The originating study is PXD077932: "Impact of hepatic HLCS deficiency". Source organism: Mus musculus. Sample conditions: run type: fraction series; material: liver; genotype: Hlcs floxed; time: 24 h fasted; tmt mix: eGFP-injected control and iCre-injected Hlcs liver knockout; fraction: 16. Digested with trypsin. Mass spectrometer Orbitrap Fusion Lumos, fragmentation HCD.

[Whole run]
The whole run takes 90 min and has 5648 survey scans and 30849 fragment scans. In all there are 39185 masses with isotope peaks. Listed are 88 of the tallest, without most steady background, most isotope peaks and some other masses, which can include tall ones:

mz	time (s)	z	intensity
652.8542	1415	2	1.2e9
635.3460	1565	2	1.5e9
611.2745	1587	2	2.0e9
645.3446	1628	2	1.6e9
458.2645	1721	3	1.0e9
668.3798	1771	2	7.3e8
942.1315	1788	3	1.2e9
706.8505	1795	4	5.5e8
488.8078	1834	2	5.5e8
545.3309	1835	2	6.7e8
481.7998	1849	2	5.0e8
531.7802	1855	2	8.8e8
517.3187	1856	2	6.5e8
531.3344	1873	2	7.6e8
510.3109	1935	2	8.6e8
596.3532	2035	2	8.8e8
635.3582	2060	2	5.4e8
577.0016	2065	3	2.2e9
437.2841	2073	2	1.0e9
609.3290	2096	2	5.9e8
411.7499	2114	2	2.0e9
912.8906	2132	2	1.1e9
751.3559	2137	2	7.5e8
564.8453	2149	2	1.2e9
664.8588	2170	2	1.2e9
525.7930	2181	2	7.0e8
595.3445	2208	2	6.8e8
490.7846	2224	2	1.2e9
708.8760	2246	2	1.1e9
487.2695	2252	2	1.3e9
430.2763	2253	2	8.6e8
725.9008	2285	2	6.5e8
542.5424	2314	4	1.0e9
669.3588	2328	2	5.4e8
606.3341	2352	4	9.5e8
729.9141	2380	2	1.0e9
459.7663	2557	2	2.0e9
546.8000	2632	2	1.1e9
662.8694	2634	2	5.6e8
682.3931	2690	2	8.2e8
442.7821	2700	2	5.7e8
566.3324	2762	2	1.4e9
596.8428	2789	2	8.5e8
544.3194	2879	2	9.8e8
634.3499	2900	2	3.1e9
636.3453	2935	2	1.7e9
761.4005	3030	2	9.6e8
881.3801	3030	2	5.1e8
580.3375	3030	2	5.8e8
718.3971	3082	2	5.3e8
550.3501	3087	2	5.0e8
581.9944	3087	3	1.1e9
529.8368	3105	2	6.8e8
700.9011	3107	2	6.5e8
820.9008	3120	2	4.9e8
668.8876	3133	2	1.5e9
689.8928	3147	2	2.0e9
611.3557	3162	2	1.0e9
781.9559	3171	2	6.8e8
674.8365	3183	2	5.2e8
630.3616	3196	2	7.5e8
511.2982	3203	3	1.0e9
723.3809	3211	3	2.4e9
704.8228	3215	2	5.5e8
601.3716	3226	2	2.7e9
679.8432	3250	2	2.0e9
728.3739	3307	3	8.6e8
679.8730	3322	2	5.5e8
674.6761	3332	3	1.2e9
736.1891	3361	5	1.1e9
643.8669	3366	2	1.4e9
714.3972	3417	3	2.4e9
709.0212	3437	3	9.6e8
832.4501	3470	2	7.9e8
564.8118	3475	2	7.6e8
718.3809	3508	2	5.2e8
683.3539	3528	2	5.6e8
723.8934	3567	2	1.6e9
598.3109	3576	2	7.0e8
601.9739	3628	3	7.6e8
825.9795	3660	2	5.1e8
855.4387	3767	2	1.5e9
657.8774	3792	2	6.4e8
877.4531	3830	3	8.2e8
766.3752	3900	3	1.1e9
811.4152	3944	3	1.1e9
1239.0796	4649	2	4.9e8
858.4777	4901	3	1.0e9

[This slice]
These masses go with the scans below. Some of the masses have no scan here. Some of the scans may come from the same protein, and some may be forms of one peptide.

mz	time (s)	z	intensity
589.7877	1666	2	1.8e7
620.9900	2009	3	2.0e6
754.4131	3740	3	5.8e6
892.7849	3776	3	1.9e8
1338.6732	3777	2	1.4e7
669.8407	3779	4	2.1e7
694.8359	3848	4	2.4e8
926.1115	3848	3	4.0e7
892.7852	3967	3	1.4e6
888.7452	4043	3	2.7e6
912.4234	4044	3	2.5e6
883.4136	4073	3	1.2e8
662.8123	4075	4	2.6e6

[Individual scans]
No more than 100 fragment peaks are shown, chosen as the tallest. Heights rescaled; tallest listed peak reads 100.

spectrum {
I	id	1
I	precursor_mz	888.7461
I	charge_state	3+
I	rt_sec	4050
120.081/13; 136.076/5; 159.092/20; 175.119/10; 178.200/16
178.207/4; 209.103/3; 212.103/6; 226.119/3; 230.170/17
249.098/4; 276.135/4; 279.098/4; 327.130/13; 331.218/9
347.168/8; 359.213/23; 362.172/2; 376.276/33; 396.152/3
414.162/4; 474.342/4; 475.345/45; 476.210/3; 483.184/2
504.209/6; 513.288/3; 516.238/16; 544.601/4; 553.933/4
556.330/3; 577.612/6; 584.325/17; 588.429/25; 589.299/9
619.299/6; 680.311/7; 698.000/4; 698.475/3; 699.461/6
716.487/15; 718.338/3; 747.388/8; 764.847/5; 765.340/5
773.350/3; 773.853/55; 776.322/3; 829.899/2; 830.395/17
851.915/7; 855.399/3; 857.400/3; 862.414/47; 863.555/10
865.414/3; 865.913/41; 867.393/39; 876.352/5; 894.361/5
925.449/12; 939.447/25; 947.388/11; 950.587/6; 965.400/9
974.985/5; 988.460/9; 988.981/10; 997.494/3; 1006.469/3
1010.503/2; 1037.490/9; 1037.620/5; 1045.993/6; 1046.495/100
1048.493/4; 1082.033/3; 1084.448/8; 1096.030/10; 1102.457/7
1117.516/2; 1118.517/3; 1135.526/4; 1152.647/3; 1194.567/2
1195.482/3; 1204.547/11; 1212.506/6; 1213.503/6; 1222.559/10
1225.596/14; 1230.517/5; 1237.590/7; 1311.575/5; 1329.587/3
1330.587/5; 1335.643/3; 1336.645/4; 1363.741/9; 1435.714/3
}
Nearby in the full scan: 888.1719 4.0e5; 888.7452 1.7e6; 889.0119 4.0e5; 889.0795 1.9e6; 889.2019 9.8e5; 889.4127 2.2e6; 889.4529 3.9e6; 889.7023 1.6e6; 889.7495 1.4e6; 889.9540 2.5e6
Fragment annotation: no ion series assigned
Possible peptides: no peptide assigned

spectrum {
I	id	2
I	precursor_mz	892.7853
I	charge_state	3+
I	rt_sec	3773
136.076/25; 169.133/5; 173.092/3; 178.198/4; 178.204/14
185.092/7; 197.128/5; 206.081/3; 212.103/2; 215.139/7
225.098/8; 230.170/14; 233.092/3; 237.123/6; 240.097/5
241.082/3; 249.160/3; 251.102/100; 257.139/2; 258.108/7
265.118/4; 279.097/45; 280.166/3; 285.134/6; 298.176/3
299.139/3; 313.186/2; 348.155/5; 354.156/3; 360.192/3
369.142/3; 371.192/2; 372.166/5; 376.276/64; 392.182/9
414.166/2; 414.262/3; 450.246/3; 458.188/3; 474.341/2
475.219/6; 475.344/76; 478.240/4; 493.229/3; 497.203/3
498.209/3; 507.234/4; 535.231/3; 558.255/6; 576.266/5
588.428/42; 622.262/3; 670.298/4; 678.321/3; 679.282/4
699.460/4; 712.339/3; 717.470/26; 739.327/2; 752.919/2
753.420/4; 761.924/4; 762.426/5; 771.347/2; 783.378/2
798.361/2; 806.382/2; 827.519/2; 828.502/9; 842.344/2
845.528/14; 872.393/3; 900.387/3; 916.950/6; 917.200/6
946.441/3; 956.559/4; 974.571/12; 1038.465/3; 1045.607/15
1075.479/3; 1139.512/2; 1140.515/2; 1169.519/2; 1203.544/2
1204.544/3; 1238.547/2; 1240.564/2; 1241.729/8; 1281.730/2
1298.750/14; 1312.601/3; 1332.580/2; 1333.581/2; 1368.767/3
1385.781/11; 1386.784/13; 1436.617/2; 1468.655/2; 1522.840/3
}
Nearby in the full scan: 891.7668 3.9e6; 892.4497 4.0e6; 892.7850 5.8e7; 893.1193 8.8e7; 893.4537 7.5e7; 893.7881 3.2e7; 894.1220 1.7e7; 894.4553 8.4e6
Fragment annotation: 376.28 y1 +K[TMT6plex], 475.34 y2 +V, 588.43 y3 +I, 717.47 y4 +E, 845.53 y5 +Q, 974.57 y6 +E, 1045.61 y7 +A, 1241.73 y9 +PV, 1298.75 y10 +G, 1385.78 y11 +S, 1522.84 y12 +H, 761.92 y12++, 279.10 b2 +DY, 392.18 b3 +L, 493.23 b4 +T, 699.46 y4-H2O, 827.52 y5-H2O, 828.50 y5-NH3, 414.26 y5-H2O++, 956.56 y6-H2O, 1281.73 y10-NH3, 1368.77 y11-NH3, 752.92 y12-H2O++, 475.22 b4-H2O, 576.27 b5-H2O, 739.33 b6-H2O, 251.10 a2, 169.13 internal PV-CO, 197.13 internal PV, 215.14 internal LT, 225.10 internal HS, 237.12 internal TY-CO, 240.10 internal EQ-H2O, 257.14 internal FH-CO, 258.11 internal EQ, 265.12 internal TY, 285.13 internal FH, 354.16 internal SFH-H2O, 371.19 internal QEI, 372.17 internal SFH, 414.17 internal YYS, 458.19 internal AEQE, 535.23 internal YSFH, 136.08 Imm-Y, 230.17 tag ion, 753.42 y12-H2O++ iso1, 762.43 y12++ iso1, 1386.78 y11 iso1
Possible peptides:
1. DYLTTYYSFHSGPVAEQEIVK[TMT6plex] [0.99]
Protein: Indolethylamine N-methyltransferase (Inmt, P40936)

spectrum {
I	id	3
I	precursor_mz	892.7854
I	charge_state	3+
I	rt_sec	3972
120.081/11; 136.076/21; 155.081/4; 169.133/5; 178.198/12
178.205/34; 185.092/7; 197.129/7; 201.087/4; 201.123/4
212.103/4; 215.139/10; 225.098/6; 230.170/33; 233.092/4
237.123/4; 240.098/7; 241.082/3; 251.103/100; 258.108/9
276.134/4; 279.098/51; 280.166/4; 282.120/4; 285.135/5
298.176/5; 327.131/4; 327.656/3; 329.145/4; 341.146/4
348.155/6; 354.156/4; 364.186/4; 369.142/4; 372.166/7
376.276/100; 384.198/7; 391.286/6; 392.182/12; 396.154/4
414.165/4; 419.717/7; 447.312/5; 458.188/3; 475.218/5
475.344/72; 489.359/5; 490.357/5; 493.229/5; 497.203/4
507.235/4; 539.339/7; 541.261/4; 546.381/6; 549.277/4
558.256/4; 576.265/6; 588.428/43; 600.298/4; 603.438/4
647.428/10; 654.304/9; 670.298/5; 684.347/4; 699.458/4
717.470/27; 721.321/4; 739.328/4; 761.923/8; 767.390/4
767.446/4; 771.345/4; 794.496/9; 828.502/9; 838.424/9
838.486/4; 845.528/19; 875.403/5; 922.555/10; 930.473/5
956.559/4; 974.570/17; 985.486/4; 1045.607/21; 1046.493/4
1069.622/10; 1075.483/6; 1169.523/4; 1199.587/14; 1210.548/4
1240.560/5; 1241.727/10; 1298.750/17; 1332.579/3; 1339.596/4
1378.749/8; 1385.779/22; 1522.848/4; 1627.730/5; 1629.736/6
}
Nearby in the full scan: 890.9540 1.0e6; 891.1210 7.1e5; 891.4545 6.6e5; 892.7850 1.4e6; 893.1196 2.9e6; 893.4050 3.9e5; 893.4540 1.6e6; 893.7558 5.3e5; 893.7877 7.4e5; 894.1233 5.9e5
Same precursor as scan 2, but 3 min later. The peaks in common include scan 2's y5, y6, y7, y9, y10, y11, y12 and y12++.
Fragment annotation: 376.28 y1 +K[TMT6plex], 475.34 y2 +V, 588.43 y3 +I, 717.47 y4 +E, 845.53 y5 +Q, 974.57 y6 +E, 1045.61 y7 +A, 1241.73 y9 +PV, 1298.75 y10 +G, 1385.78 y11 +S, 1522.85 y12 +H, 761.92 y12++, 279.10 b2 +DY, 392.18 b3 +L, 493.23 b4 +T, 699.46 y4-H2O, 828.50 y5-NH3, 956.56 y6-H2O, 475.22 b4-H2O, 576.27 b5-H2O, 739.33 b6-H2O, 251.10 a2, 364.19 a3, 155.08 internal GP, 169.13 internal PV-CO, 197.13 internal PV, 201.09 internal AE, 215.14 internal LT, 225.10 internal HS, 240.10 internal EQ-H2O, 258.11 internal EQ, 282.12 internal HSG, 285.14 internal FH, 329.15 internal AEQ, 354.16 internal SFH-H2O, 372.17 internal SFH, 396.15 internal YYS-H2O, 414.17 internal YYS, 458.19 internal AEQE, 654.30 internal PVAEQE, 120.08 Imm-F, 136.08 Imm-Y, 230.17 tag ion
Possible peptides:
1. DYLTTYYSFHSGPVAEQEIVK[TMT6plex] [0.99]
Protein: Indolethylamine N-methyltransferase (Inmt, P40936)

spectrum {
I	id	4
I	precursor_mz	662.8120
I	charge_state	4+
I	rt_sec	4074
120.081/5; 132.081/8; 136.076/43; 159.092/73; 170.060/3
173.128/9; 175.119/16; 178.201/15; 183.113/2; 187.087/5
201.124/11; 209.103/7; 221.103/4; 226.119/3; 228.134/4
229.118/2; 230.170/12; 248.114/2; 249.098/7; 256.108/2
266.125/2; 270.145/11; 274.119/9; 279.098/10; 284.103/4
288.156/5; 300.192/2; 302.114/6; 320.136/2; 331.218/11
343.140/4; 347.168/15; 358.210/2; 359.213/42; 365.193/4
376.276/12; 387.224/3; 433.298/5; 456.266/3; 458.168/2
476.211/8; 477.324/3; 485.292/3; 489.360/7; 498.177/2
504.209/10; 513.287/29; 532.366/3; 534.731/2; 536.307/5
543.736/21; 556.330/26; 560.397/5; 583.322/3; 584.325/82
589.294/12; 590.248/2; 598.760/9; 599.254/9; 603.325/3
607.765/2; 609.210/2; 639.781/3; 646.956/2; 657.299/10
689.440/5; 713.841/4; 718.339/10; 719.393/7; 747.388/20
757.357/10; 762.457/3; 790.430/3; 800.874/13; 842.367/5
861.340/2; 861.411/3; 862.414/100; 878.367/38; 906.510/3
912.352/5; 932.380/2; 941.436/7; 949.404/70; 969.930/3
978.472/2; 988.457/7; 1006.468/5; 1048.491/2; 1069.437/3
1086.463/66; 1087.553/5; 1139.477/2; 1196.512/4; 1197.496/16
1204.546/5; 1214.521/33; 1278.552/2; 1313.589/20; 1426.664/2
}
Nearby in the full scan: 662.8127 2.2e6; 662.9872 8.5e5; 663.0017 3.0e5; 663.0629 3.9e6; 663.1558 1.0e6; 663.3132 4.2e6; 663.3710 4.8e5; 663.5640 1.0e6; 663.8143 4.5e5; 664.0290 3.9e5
Fragment annotation: 175.12 y1 +R, 347.17 y3 +GD, 476.21 y4 +E, 589.29 y5 +L, 718.34 y6 +E, 878.37 y7 +C[Carbamidomethyl], 949.40 y8 +A, 1086.46 y9 +H, 543.74 y9++, 1214.52 y10 +Q, 607.77 y10++, 1313.59 y11 +V, 657.30 y11++, 1426.66 y12 +I, 713.84 y12++, 757.36 y13++ +S, 800.87 y14++ +S, 359.21 b1 +[TMT6plex]-E, 456.27 b2 +P, 513.29 b3 +G, 584.33 b4 +A, 747.39 b5 +Y, 862.41 b6 +D, 1048.49 b7 +W, 861.34 y7-NH3, 932.38 y8-NH3, 1069.44 y9-NH3, 534.73 y9-H2O++, 1196.51 y10-H2O, 1197.50 y10-NH3, 598.76 y10-H2O++, 599.25 y10-NH3++, 1204.55 b9-H2O, 331.22 a1, 485.29 a3, 556.33 a4, 719.39 a5, 173.13 internal SI-CO, 183.11 internal SI-H2O, 201.12 internal SI, 209.10 internal HA, 226.12 internal PGA, 228.13 internal VQ, 256.11 internal WS-H2O, 266.13 internal QH, 270.15 internal SSI-H2O, 274.12 internal WS, 279.10 internal YD, 288.16 internal SSI, 300.19 internal SIV, 302.11 internal DW, 365.19 internal VQH, 387.22 internal SSIV, 498.18 internal HAC[Carbamidomethyl]E, 504.21 internal PGAYD, 136.08 Imm-Y, 159.09 Imm-W, 230.17 tag ion
Possible peptides:
1. [TMT6plex]-EPGAYDWSSIVQHAC[Carbamidomethyl]ELEGDR [0.99]
Protein: Indolethylamine N-methyltransferase (Inmt, P40936)

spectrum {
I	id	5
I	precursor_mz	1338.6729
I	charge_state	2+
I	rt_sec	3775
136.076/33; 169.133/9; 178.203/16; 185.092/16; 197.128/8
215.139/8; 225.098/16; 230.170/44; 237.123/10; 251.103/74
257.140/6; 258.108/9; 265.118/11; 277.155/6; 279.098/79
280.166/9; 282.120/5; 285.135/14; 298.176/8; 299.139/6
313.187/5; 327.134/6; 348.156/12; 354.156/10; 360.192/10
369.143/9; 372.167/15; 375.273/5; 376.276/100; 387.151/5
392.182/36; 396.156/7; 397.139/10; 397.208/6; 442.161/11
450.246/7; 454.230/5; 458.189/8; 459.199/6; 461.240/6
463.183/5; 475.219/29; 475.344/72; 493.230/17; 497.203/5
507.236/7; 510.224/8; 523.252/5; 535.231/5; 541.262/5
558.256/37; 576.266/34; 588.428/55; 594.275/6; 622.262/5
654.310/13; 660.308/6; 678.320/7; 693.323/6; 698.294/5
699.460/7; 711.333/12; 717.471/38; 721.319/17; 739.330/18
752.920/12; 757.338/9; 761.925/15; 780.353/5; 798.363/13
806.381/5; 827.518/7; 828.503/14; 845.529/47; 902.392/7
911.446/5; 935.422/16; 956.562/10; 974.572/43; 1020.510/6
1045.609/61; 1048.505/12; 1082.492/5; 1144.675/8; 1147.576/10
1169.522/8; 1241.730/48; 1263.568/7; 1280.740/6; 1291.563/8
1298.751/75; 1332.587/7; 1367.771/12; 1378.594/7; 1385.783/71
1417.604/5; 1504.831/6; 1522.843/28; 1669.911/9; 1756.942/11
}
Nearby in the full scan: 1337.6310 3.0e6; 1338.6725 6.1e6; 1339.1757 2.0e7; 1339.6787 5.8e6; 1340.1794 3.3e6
The same neutral mass as scan 2, in a different charge state and at about the same time. Shared peaks include that scan's y5, y6, y7, y9, y10, y11, y12 and y12++.
Fragment annotation: 376.28 y1 +K[TMT6plex], 475.34 y2 +V, 588.43 y3 +I, 717.47 y4 +E, 845.53 y5 +Q, 974.57 y6 +E, 1045.61 y7 +A, 1144.68 y8 +V, 1241.73 y9 +P, 1298.75 y10 +G, 1385.78 y11 +S, 1522.84 y12 +H, 761.93 y12++, 1669.91 y13 +F, 1756.94 y14 +S, 279.10 b2 +DY, 392.18 b3 +L, 493.23 b4 +T, 594.28 b5 +T, 757.34 b6 +Y, 1291.56 b10, 1378.59 b11 +S, 699.46 y4-H2O, 827.52 y5-H2O, 828.50 y5-NH3, 956.56 y6-H2O, 1280.74 y10-H2O, 1367.77 y11-H2O, 1504.83 y12-H2O, 752.92 y12-H2O++, 475.22 b4-H2O, 576.27 b5-H2O, 739.33 b6-H2O, 902.39 b7-H2O, 1417.60 b12-H2O, 251.10 a2, 1263.57 a10, 169.13 internal PV-CO, 197.13 internal PV, 215.14 internal LT, 225.10 internal HS, 237.12 internal TY-CO, 257.14 internal FH-CO, 258.11 internal EQ, 265.12 internal TY, 277.16 internal YL, 282.12 internal HSG, 285.14 internal FH, 299.14 internal YY-CO, 327.13 internal YY, 354.16 internal SFH-H2O, 369.14 internal EQE-H2O, 372.17 internal SFH, 387.15 internal EQE, 397.21 internal PVAE, 458.19 internal AEQE, 459.20 internal SFHS, 535.23 internal YSFH, 654.31 internal PVAEQE, 136.08 Imm-Y, 230.17 tag ion
Possible peptides:
1. DYLTTYYSFHSGPVAEQEIVK[TMT6plex] [0.99]
Protein: Indolethylamine N-methyltransferase (Inmt, P40936)

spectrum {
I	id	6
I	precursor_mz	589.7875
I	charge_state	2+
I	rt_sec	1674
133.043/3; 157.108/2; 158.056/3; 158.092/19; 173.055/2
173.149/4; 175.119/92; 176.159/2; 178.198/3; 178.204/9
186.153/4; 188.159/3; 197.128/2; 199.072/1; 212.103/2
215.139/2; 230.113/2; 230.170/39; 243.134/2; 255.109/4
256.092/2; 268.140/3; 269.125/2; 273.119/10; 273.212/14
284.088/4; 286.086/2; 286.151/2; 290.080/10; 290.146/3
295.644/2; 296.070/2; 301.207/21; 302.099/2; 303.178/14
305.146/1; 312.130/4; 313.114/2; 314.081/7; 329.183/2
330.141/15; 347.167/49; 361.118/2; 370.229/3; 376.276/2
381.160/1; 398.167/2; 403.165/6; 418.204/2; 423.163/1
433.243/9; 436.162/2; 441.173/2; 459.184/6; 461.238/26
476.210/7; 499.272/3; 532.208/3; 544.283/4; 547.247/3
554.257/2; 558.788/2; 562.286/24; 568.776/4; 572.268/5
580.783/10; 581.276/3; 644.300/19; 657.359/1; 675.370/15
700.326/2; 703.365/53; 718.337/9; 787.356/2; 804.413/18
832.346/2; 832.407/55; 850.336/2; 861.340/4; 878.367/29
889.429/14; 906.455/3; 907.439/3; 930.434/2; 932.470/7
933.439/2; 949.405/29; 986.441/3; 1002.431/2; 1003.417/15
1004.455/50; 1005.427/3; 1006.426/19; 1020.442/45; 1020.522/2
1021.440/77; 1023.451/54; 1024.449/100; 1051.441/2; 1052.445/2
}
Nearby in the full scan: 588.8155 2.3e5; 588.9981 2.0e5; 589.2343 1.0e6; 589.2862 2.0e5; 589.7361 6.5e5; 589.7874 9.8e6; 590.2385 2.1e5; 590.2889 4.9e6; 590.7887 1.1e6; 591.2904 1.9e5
Against scan 4, the neutral mass is about 1469.66 Da lighter. The peaks in common include scan 4's y1, y3, y4, y6 and y7.
Fragment annotation: 175.12 y1 +R, 290.15 y2 +D, 347.17 y3 +G, 476.21 y4 +E, 718.34 y6 +EL, 878.37 y7 +C[Carbamidomethyl], 301.21 b1 +[TMT6plex]-A, 461.24 b2 +C[Carbamidomethyl], 703.37 b4 +EL, 832.41 b5 +E, 889.43 b6 +G, 1004.46 b7 +D, 157.11 y1-H2O, 158.09 y1-NH3, 273.12 y2-NH3, 330.14 y3-NH3, 459.18 y4-NH3, 700.33 y6-H2O, 861.34 y7-NH3, 572.27 b3-H2O, 986.44 b7-H2O, 273.21 a1, 433.24 a2, 562.29 a3, 675.37 a4, 804.41 a5, 580.78 parent-H2O++, 581.28 parent-NH3++, 173.06 internal GD, 215.14 internal EL-CO, 243.13 internal EL, 284.09 internal EGD-H2O, 290.08 internal C[Carbamidomethyl]E, 302.10 internal EGD, 403.17 internal C[Carbamidomethyl]EL, 532.21 internal C[Carbamidomethyl]ELE, 133.04 Imm-C(cam), 230.17 tag ion
Possible peptides:
1. [TMT6plex]-AC[Carbamidomethyl]ELEGDR [0.99]
Protein: Indolethylamine N-methyltransferase (Inmt, P40936)

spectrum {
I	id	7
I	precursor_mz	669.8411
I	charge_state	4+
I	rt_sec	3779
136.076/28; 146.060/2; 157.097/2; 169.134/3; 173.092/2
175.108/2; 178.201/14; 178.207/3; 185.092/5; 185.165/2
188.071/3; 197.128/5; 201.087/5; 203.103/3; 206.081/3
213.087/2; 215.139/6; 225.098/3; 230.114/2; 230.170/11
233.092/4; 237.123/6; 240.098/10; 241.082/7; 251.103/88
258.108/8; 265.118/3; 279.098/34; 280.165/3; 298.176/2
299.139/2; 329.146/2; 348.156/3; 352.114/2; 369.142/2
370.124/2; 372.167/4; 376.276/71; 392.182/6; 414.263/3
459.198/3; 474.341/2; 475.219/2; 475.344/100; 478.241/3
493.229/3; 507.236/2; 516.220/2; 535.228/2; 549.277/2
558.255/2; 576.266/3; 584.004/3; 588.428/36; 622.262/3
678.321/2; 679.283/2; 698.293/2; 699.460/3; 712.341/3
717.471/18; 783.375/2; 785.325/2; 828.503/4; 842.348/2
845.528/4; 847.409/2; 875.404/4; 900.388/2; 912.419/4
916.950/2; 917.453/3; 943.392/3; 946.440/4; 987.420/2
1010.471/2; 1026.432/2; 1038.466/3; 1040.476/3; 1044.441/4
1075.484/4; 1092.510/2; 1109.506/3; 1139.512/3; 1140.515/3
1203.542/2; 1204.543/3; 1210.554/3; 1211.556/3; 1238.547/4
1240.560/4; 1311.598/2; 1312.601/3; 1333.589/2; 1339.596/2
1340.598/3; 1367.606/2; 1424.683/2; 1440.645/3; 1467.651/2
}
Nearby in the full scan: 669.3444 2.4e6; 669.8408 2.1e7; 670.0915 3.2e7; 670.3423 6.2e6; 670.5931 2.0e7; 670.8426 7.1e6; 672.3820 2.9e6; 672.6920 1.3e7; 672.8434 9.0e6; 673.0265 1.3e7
Same neutral mass as scan 3, at another charge, but 3 min earlier. Recurring here: that scan's b2, b3, b4, y1, y2, y3, y4 and y5.
Fragment annotation: 376.28 y1 +K[TMT6plex], 475.34 y2 +V, 588.43 y3 +I, 717.47 y4 +E, 845.53 y5 +Q, 279.10 b2 +DY, 392.18 b3 +L, 493.23 b4 +T, 699.46 y4-H2O, 828.50 y5-NH3, 414.26 y5-H2O++, 475.22 b4-H2O, 576.27 b5-H2O, 1092.51 b19-H2O++, 251.10 a2, 169.13 internal PV-CO, 173.09 internal AE-CO, 175.11 internal TT-CO, 185.09 internal TT-H2O, 197.13 internal PV, 201.09 internal AE, 203.10 internal TT, 215.14 internal LT, 225.10 internal HS, 230.11 internal EQ-CO, 237.12 internal TY-CO, 240.10 internal EQ-H2O, 258.11 internal EQ, 265.12 internal TY, 329.15 internal AEQ, 372.17 internal SFH, 459.20 internal SFHS, 535.23 internal YSFH, 136.08 Imm-Y, 230.17 tag ion
Possible peptides:
1. DYLTTYYSFHSGPVAEQEIVK[TMT6plex] [0.90]
Protein: Indolethylamine N-methyltransferase (Inmt, P40936)

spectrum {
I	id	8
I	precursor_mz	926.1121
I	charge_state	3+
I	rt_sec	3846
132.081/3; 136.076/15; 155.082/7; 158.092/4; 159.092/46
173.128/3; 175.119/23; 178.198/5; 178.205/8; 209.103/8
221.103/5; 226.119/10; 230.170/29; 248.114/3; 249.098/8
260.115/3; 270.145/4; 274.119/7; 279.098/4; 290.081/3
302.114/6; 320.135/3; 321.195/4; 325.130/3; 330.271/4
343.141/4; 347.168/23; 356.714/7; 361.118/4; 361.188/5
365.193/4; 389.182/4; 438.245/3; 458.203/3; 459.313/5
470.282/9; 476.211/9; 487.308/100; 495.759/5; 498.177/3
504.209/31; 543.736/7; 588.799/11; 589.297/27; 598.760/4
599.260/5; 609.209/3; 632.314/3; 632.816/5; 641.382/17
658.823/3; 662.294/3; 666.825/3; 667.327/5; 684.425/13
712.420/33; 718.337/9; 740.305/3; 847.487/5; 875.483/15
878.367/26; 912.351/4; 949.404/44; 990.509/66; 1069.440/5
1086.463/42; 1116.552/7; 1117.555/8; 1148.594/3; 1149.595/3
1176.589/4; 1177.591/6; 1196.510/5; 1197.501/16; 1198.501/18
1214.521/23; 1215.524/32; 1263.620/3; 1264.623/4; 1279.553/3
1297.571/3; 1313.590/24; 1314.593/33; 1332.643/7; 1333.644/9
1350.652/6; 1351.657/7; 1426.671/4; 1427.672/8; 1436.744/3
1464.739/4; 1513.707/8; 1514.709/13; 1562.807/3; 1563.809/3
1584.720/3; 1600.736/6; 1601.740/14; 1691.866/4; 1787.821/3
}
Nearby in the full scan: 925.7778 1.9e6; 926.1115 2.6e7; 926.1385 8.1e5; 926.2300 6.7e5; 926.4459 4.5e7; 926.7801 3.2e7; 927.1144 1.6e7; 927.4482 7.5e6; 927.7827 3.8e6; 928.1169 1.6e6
Against scan 4, this peptide measures about 128.10 Da heavier. Shared peaks include scan 4's y6, y7, y8, y9, y9++, y10, y11 and y12. Moved by the same mass: scan 4's b1 to 487.31 (b2 here), b3 to 641.38 (b4 here), b4 to 712.42 (b5 here), b5 to 875.48 (b6 here), b6 to 990.51 (b7 here).
Fragment annotation: 175.12 y1 +R, 347.17 y3 +GD, 476.21 y4 +E, 589.30 y5 +L, 718.34 y6 +E, 878.37 y7 +C[Carbamidomethyl], 949.40 y8 +A, 1086.46 y9 +H, 543.74 y9++, 1214.52 y10 +Q, 1313.59 y11 +V, 1426.67 y12 +I, 1513.71 y13 +S, 1600.74 y14 +S, 487.31 b2 +K[TMT6plex]E, 641.38 b4 +PG, 321.20 b4++, 712.42 b5 +A, 356.71 b5++, 875.48 b6 +Y, 438.25 b6++, 990.51 b7 +D, 495.76 b7++, 1176.59 b8 +W, 588.80 b8++, 1263.62 b9 +S, 632.31 b9++, 1350.65 b10 +S, 1562.81 b12 +IV, 158.09 y1-NH3, 458.20 y4-H2O, 1069.44 y9-NH3, 1196.51 y10-H2O, 1197.50 y10-NH3, 598.76 y10-H2O++, 470.28 b2-NH3, 1332.64 b10-H2O, 666.83 b10-H2O++, 330.27 a1, 459.31 a2, 684.43 a5, 847.49 a6, 1148.59 a8, 155.08 internal PG, 209.10 internal HA, 226.12 internal PGA, 274.12 internal WS, 279.10 internal YD, 290.08 internal C[Carbamidomethyl]E, 302.11 internal DW, 361.12 internal AC[Carbamidomethyl]E, 365.19 internal VQH, 389.18 internal PGAY, 498.18 internal HAC[Carbamidomethyl]E, 504.21 internal PGAYD, 136.08 Imm-Y, 159.09 Imm-W, 230.17 tag ion, 599.26 y10-H2O++ iso1, 667.33 b10-H2O++ iso1, 1149.60 a8 iso1, 1177.59 b8 iso1, 1198.50 y10-NH3 iso1, 1215.52 y10 iso1, 1264.62 b9 iso1, 1314.59 y11 iso1, 1333.64 b10-H2O iso1, 1351.66 b10 iso1, 1514.71 y13 iso1, 1563.81 b12 iso1
Possible peptides:
1. K[TMT6plex]EPGAYDWSSIVQHAC[Carbamidomethyl]ELEGDR [0.95]
2. [TMT6plex]-KEPGAYDWSSIVQHAC[Carbamidomethyl]ELEGDR [0.05]
The peaks do not settle the modification site.
Protein: Indolethylamine N-methyltransferase (Inmt, P40936)

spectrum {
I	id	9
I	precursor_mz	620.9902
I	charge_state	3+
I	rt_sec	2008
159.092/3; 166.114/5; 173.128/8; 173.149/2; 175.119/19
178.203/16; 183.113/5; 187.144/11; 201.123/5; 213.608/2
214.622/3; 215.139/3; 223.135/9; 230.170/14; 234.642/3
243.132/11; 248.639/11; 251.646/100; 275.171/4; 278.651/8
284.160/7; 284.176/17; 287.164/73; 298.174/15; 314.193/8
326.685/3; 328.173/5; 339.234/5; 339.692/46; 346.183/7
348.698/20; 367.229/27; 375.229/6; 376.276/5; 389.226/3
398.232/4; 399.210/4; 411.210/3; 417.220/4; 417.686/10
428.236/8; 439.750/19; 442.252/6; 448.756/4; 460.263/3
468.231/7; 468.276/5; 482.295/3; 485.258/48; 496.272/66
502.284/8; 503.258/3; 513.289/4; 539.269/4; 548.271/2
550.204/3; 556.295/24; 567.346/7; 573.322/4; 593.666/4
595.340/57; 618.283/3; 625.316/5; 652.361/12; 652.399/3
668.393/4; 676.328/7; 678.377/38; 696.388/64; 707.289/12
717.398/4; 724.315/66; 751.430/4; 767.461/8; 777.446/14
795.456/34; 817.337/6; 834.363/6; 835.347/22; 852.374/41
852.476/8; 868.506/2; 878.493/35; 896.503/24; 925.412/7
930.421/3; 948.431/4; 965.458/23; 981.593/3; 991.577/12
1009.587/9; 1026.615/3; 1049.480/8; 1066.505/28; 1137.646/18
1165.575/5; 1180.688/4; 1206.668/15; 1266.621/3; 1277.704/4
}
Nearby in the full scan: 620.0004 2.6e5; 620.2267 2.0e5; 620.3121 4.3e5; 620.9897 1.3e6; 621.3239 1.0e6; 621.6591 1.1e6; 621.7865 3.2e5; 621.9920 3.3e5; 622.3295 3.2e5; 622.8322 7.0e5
Fragment annotation: 175.12 y1 +R, 166.11 y2++ +R, 223.14 y3++ +N, 502.28 y4 +G, 251.65 y4++, 573.32 y5 +A, 287.16 y5++, 724.32 y6 +C[Trioxidation], 852.37 y7 +Q, 965.46 y8 +L, 1066.51 y9 +T, 1165.58 y10 +V, 1266.62 y11 +T, 367.23 b1 +[TMT6plex]-H, 496.27 b2 +E, 248.64 b2++, 595.34 b3 +V, 298.17 b3++, 696.39 b4 +T, 348.70 b4++, 795.46 b5 +V, 398.23 b5++, 896.50 b6 +T, 448.76 b6++, 1009.59 b7 +L, 1137.65 b8 +Q, 314.19 y2-NH3, 428.24 y3-NH3, 214.62 y3-NH3++, 485.26 y4-NH3, 243.13 y4-NH3++, 556.30 y5-NH3, 278.65 y5-NH3++, 707.29 y6-NH3, 835.35 y7-NH3, 948.43 y8-NH3, 1049.48 y9-NH3, 678.38 b4-H2O, 339.69 b4-H2O++, 777.45 b5-H2O, 389.23 b5-H2O++, 878.49 b6-H2O, 439.75 b6-H2O++, 991.58 b7-H2O, 339.23 a1, 468.28 a2, 567.35 a3, 668.39 a4, 767.46 a5, 868.51 a6, 981.59 a7, 173.13 internal VT-CO, 183.11 internal VT-H2O, 187.14 internal TL-CO, 201.12 internal VT, 215.14 internal TL, 328.17 internal GNR, 399.21 internal AGNR, 230.17 tag ion
Possible peptides:
1. [TMT6plex]-HEVTVTLQC[Trioxidation]AGNRR [0.90]
Protein: Sulfite oxidase, mitochondrial (Suox, Q8R086)

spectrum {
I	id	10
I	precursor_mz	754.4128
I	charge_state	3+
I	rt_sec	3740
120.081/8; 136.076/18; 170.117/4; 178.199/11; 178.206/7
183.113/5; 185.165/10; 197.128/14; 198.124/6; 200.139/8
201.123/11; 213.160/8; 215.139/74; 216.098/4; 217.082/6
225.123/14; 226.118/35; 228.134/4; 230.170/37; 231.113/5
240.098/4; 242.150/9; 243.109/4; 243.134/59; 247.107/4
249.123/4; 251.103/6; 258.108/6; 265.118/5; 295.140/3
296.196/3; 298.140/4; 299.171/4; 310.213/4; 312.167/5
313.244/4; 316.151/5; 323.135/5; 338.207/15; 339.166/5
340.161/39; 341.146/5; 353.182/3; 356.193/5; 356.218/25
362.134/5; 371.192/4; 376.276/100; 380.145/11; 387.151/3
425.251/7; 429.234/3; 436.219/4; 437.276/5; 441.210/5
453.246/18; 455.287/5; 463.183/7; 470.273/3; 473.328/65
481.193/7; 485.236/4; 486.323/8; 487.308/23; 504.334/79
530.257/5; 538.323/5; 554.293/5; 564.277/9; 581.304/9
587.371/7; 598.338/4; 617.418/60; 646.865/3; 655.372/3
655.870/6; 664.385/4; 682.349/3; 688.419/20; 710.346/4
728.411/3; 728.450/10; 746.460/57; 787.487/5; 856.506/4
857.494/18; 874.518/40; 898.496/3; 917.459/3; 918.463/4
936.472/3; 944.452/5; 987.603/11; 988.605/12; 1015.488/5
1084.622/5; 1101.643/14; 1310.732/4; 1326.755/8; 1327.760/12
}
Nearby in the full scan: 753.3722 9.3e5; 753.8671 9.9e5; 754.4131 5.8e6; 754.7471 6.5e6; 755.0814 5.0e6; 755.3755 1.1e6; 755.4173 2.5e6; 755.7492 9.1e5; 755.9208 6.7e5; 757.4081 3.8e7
Fragment annotation: 376.28 y1 +K[TMT6plex], 504.33 y2 +Q, 617.42 y3 +L, 746.46 y4 +E, 874.52 y5 +Q, 987.60 y6 +L, 1101.64 y7 +N, 1326.76 y9 +PQ, 243.13 b2 +EI, 356.22 b3 +I, 455.29 b4 +V, 486.32 y2-H2O, 487.31 y2-NH3, 728.45 y4-H2O, 856.51 y5-H2O, 857.49 y5-NH3, 1084.62 y7-NH3, 655.37 y9-NH3++, 225.12 b2-H2O, 338.21 b3-H2O, 437.28 b4-H2O, 538.32 b5-H2O, 917.46 b8-H2O, 215.14 a2, 183.11 internal VT-H2O, 185.17 internal IV-CO, 198.12 internal PQ-CO, 200.14 internal NL-CO, 201.12 internal VT, 213.16 internal IV, 217.08 internal TD, 226.12 internal PQ, 228.13 internal NL, 240.10 internal QE-H2O, 242.15 internal LQ, 243.11 internal QN, 247.11 internal YT-H2O, 258.11 internal QE, 265.12 internal YT, 298.14 internal VTD-H2O, 316.15 internal VTD, 340.16 internal PQN, 353.18 internal LQE-H2O, 356.19 internal QNL, 362.13 internal TDY-H2O, 371.19 internal LQE, 380.15 internal TDY, 429.23 internal IVTD, 441.21 internal TPQN, 453.25 internal PQNL, 481.19 internal TDYT, 485.24 internal NLQE, 581.30 internal PQNLQ, 710.35 internal PQNLQE, 136.08 Imm-Y, 230.17 tag ion, 918.46 b8-H2O iso1, 988.61 y6 iso1, 1327.76 y9 iso1
Possible peptides:
1. EIIVTDYTPQNLQELQK[TMT6plex] [0.99]
Protein: Indolethylamine N-methyltransferase (Inmt, P40936)

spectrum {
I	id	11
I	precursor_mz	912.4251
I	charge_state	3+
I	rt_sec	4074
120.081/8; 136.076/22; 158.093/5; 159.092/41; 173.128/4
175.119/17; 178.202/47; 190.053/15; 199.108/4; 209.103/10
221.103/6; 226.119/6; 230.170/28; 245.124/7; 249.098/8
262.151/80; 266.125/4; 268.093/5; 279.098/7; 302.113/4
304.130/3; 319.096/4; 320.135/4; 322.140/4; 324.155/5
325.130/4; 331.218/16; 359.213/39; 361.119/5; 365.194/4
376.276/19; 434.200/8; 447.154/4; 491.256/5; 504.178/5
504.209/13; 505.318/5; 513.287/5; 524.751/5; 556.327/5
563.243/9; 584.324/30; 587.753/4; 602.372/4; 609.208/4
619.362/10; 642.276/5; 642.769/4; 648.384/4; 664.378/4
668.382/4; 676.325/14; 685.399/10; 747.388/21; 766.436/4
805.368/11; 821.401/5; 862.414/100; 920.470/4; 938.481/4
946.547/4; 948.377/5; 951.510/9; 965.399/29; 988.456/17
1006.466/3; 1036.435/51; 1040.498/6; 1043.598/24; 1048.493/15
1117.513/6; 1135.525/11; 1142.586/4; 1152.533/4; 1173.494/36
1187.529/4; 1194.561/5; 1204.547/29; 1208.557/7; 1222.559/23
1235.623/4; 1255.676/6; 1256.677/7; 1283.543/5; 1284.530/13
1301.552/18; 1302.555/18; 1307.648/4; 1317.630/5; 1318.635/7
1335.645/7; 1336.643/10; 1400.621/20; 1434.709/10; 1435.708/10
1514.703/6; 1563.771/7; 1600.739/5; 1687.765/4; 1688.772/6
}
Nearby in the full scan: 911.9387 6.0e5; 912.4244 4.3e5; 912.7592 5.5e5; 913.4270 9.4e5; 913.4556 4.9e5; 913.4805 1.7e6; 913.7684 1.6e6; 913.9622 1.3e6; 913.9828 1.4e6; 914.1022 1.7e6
Relative to scan 4, this peptide measures about 87.03 Da heavier. The peaks in common include scan 4's b1, b3, b4, b5, b6 and b7. Moved by the same mass: scan 4's y1 to 262.15 (y2 here), y3 to 434.20 (y4 here), y4 to 563.24 (y5 here), y5 to 676.33 (y6 here), y6 to 805.37 (y7 here).
Fragment annotation: 262.15 y2 +RS, 434.20 y4 +GD, 563.24 y5 +E, 676.33 y6 +L, 805.37 y7 +E, 965.40 y8 +C[Carbamidomethyl], 1036.44 y9 +A, 1173.49 y10 +H, 1301.55 y11 +Q, 1400.62 y12 +V, 1600.74 y14 +SI, 1687.77 y15 +S, 359.21 b1 +[TMT6plex]-E, 513.29 b3 +PG, 584.32 b4 +A, 747.39 b5 +Y, 862.41 b6 +D, 1048.49 b7 +W, 1135.53 b8 +S, 1222.56 b9 +S, 1335.65 b10 +I, 1434.71 b11 +V, 245.12 y2-NH3, 948.38 y8-NH3, 1283.54 y11-H2O, 1284.53 y11-NH3, 642.28 y11-H2O++, 642.77 y11-NH3++, 1117.51 b8-H2O, 1204.55 b9-H2O, 1317.63 b10-H2O, 331.22 a1, 556.33 a4, 1194.56 a9, 1307.65 a10, 209.10 internal HA, 226.12 internal PGA, 266.13 internal QH, 279.10 internal YD, 302.11 internal DW, 361.12 internal AC[Carbamidomethyl]E, 365.19 internal VQH, 504.21 internal PGAYD, 136.08 Imm-Y, 159.09 Imm-W, 230.17 tag ion, 1302.56 y11 iso1, 1318.64 b10-H2O iso1, 1336.64 b10 iso1, 1435.71 b11 iso1, 1688.77 y15 iso1
Possible peptides:
1. [TMT6plex]-EPGAYDWSSIVQHAC[Carbamidomethyl]ELEGDRS [0.99]
Protein: Indolethylamine N-methyltransferase (Inmt, P40936)

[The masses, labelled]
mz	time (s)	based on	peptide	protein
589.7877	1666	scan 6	[TMT6plex]-AC[Carbamidomethyl]ELEGDR	Inmt
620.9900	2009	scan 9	[TMT6plex]-HEVTVTLQC[Trioxidation]AGNRR	Suox
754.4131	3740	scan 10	EIIVTDYTPQNLQELQK[TMT6plex]	Inmt
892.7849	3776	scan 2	DYLTTYYSFHSGPVAEQEIVK[TMT6plex]	Inmt
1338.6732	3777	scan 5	DYLTTYYSFHSGPVAEQEIVK[TMT6plex]	Inmt
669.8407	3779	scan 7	DYLTTYYSFHSGPVAEQEIVK[TMT6plex]	Inmt
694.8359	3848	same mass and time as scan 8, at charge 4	K[TMT6plex]EPGAYDWSSIVQHAC[Carbamidomethyl]ELEGDR (site uncertain)	Inmt
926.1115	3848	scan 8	K[TMT6plex]EPGAYDWSSIVQHAC[Carbamidomethyl]ELEGDR (site uncertain)	Inmt
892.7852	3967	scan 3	DYLTTYYSFHSGPVAEQEIVK[TMT6plex]	Inmt
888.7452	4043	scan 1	no label	-
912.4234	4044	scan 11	[TMT6plex]-EPGAYDWSSIVQHAC[Carbamidomethyl]ELEGDRS	Inmt
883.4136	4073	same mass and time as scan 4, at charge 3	[TMT6plex]-EPGAYDWSSIVQHAC[Carbamidomethyl]ELEGDR	Inmt
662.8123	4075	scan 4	[TMT6plex]-EPGAYDWSSIVQHAC[Carbamidomethyl]ELEGDR	Inmt

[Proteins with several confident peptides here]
- Scans 2, 3, 4, 5, 6, 7, 8, 10 and 11: 6 peptides of Indolethylamine N-methyltransferase (Inmt, P40936). These scans cover residues 20-40, 81-97 and 101-123 of its 264 residues.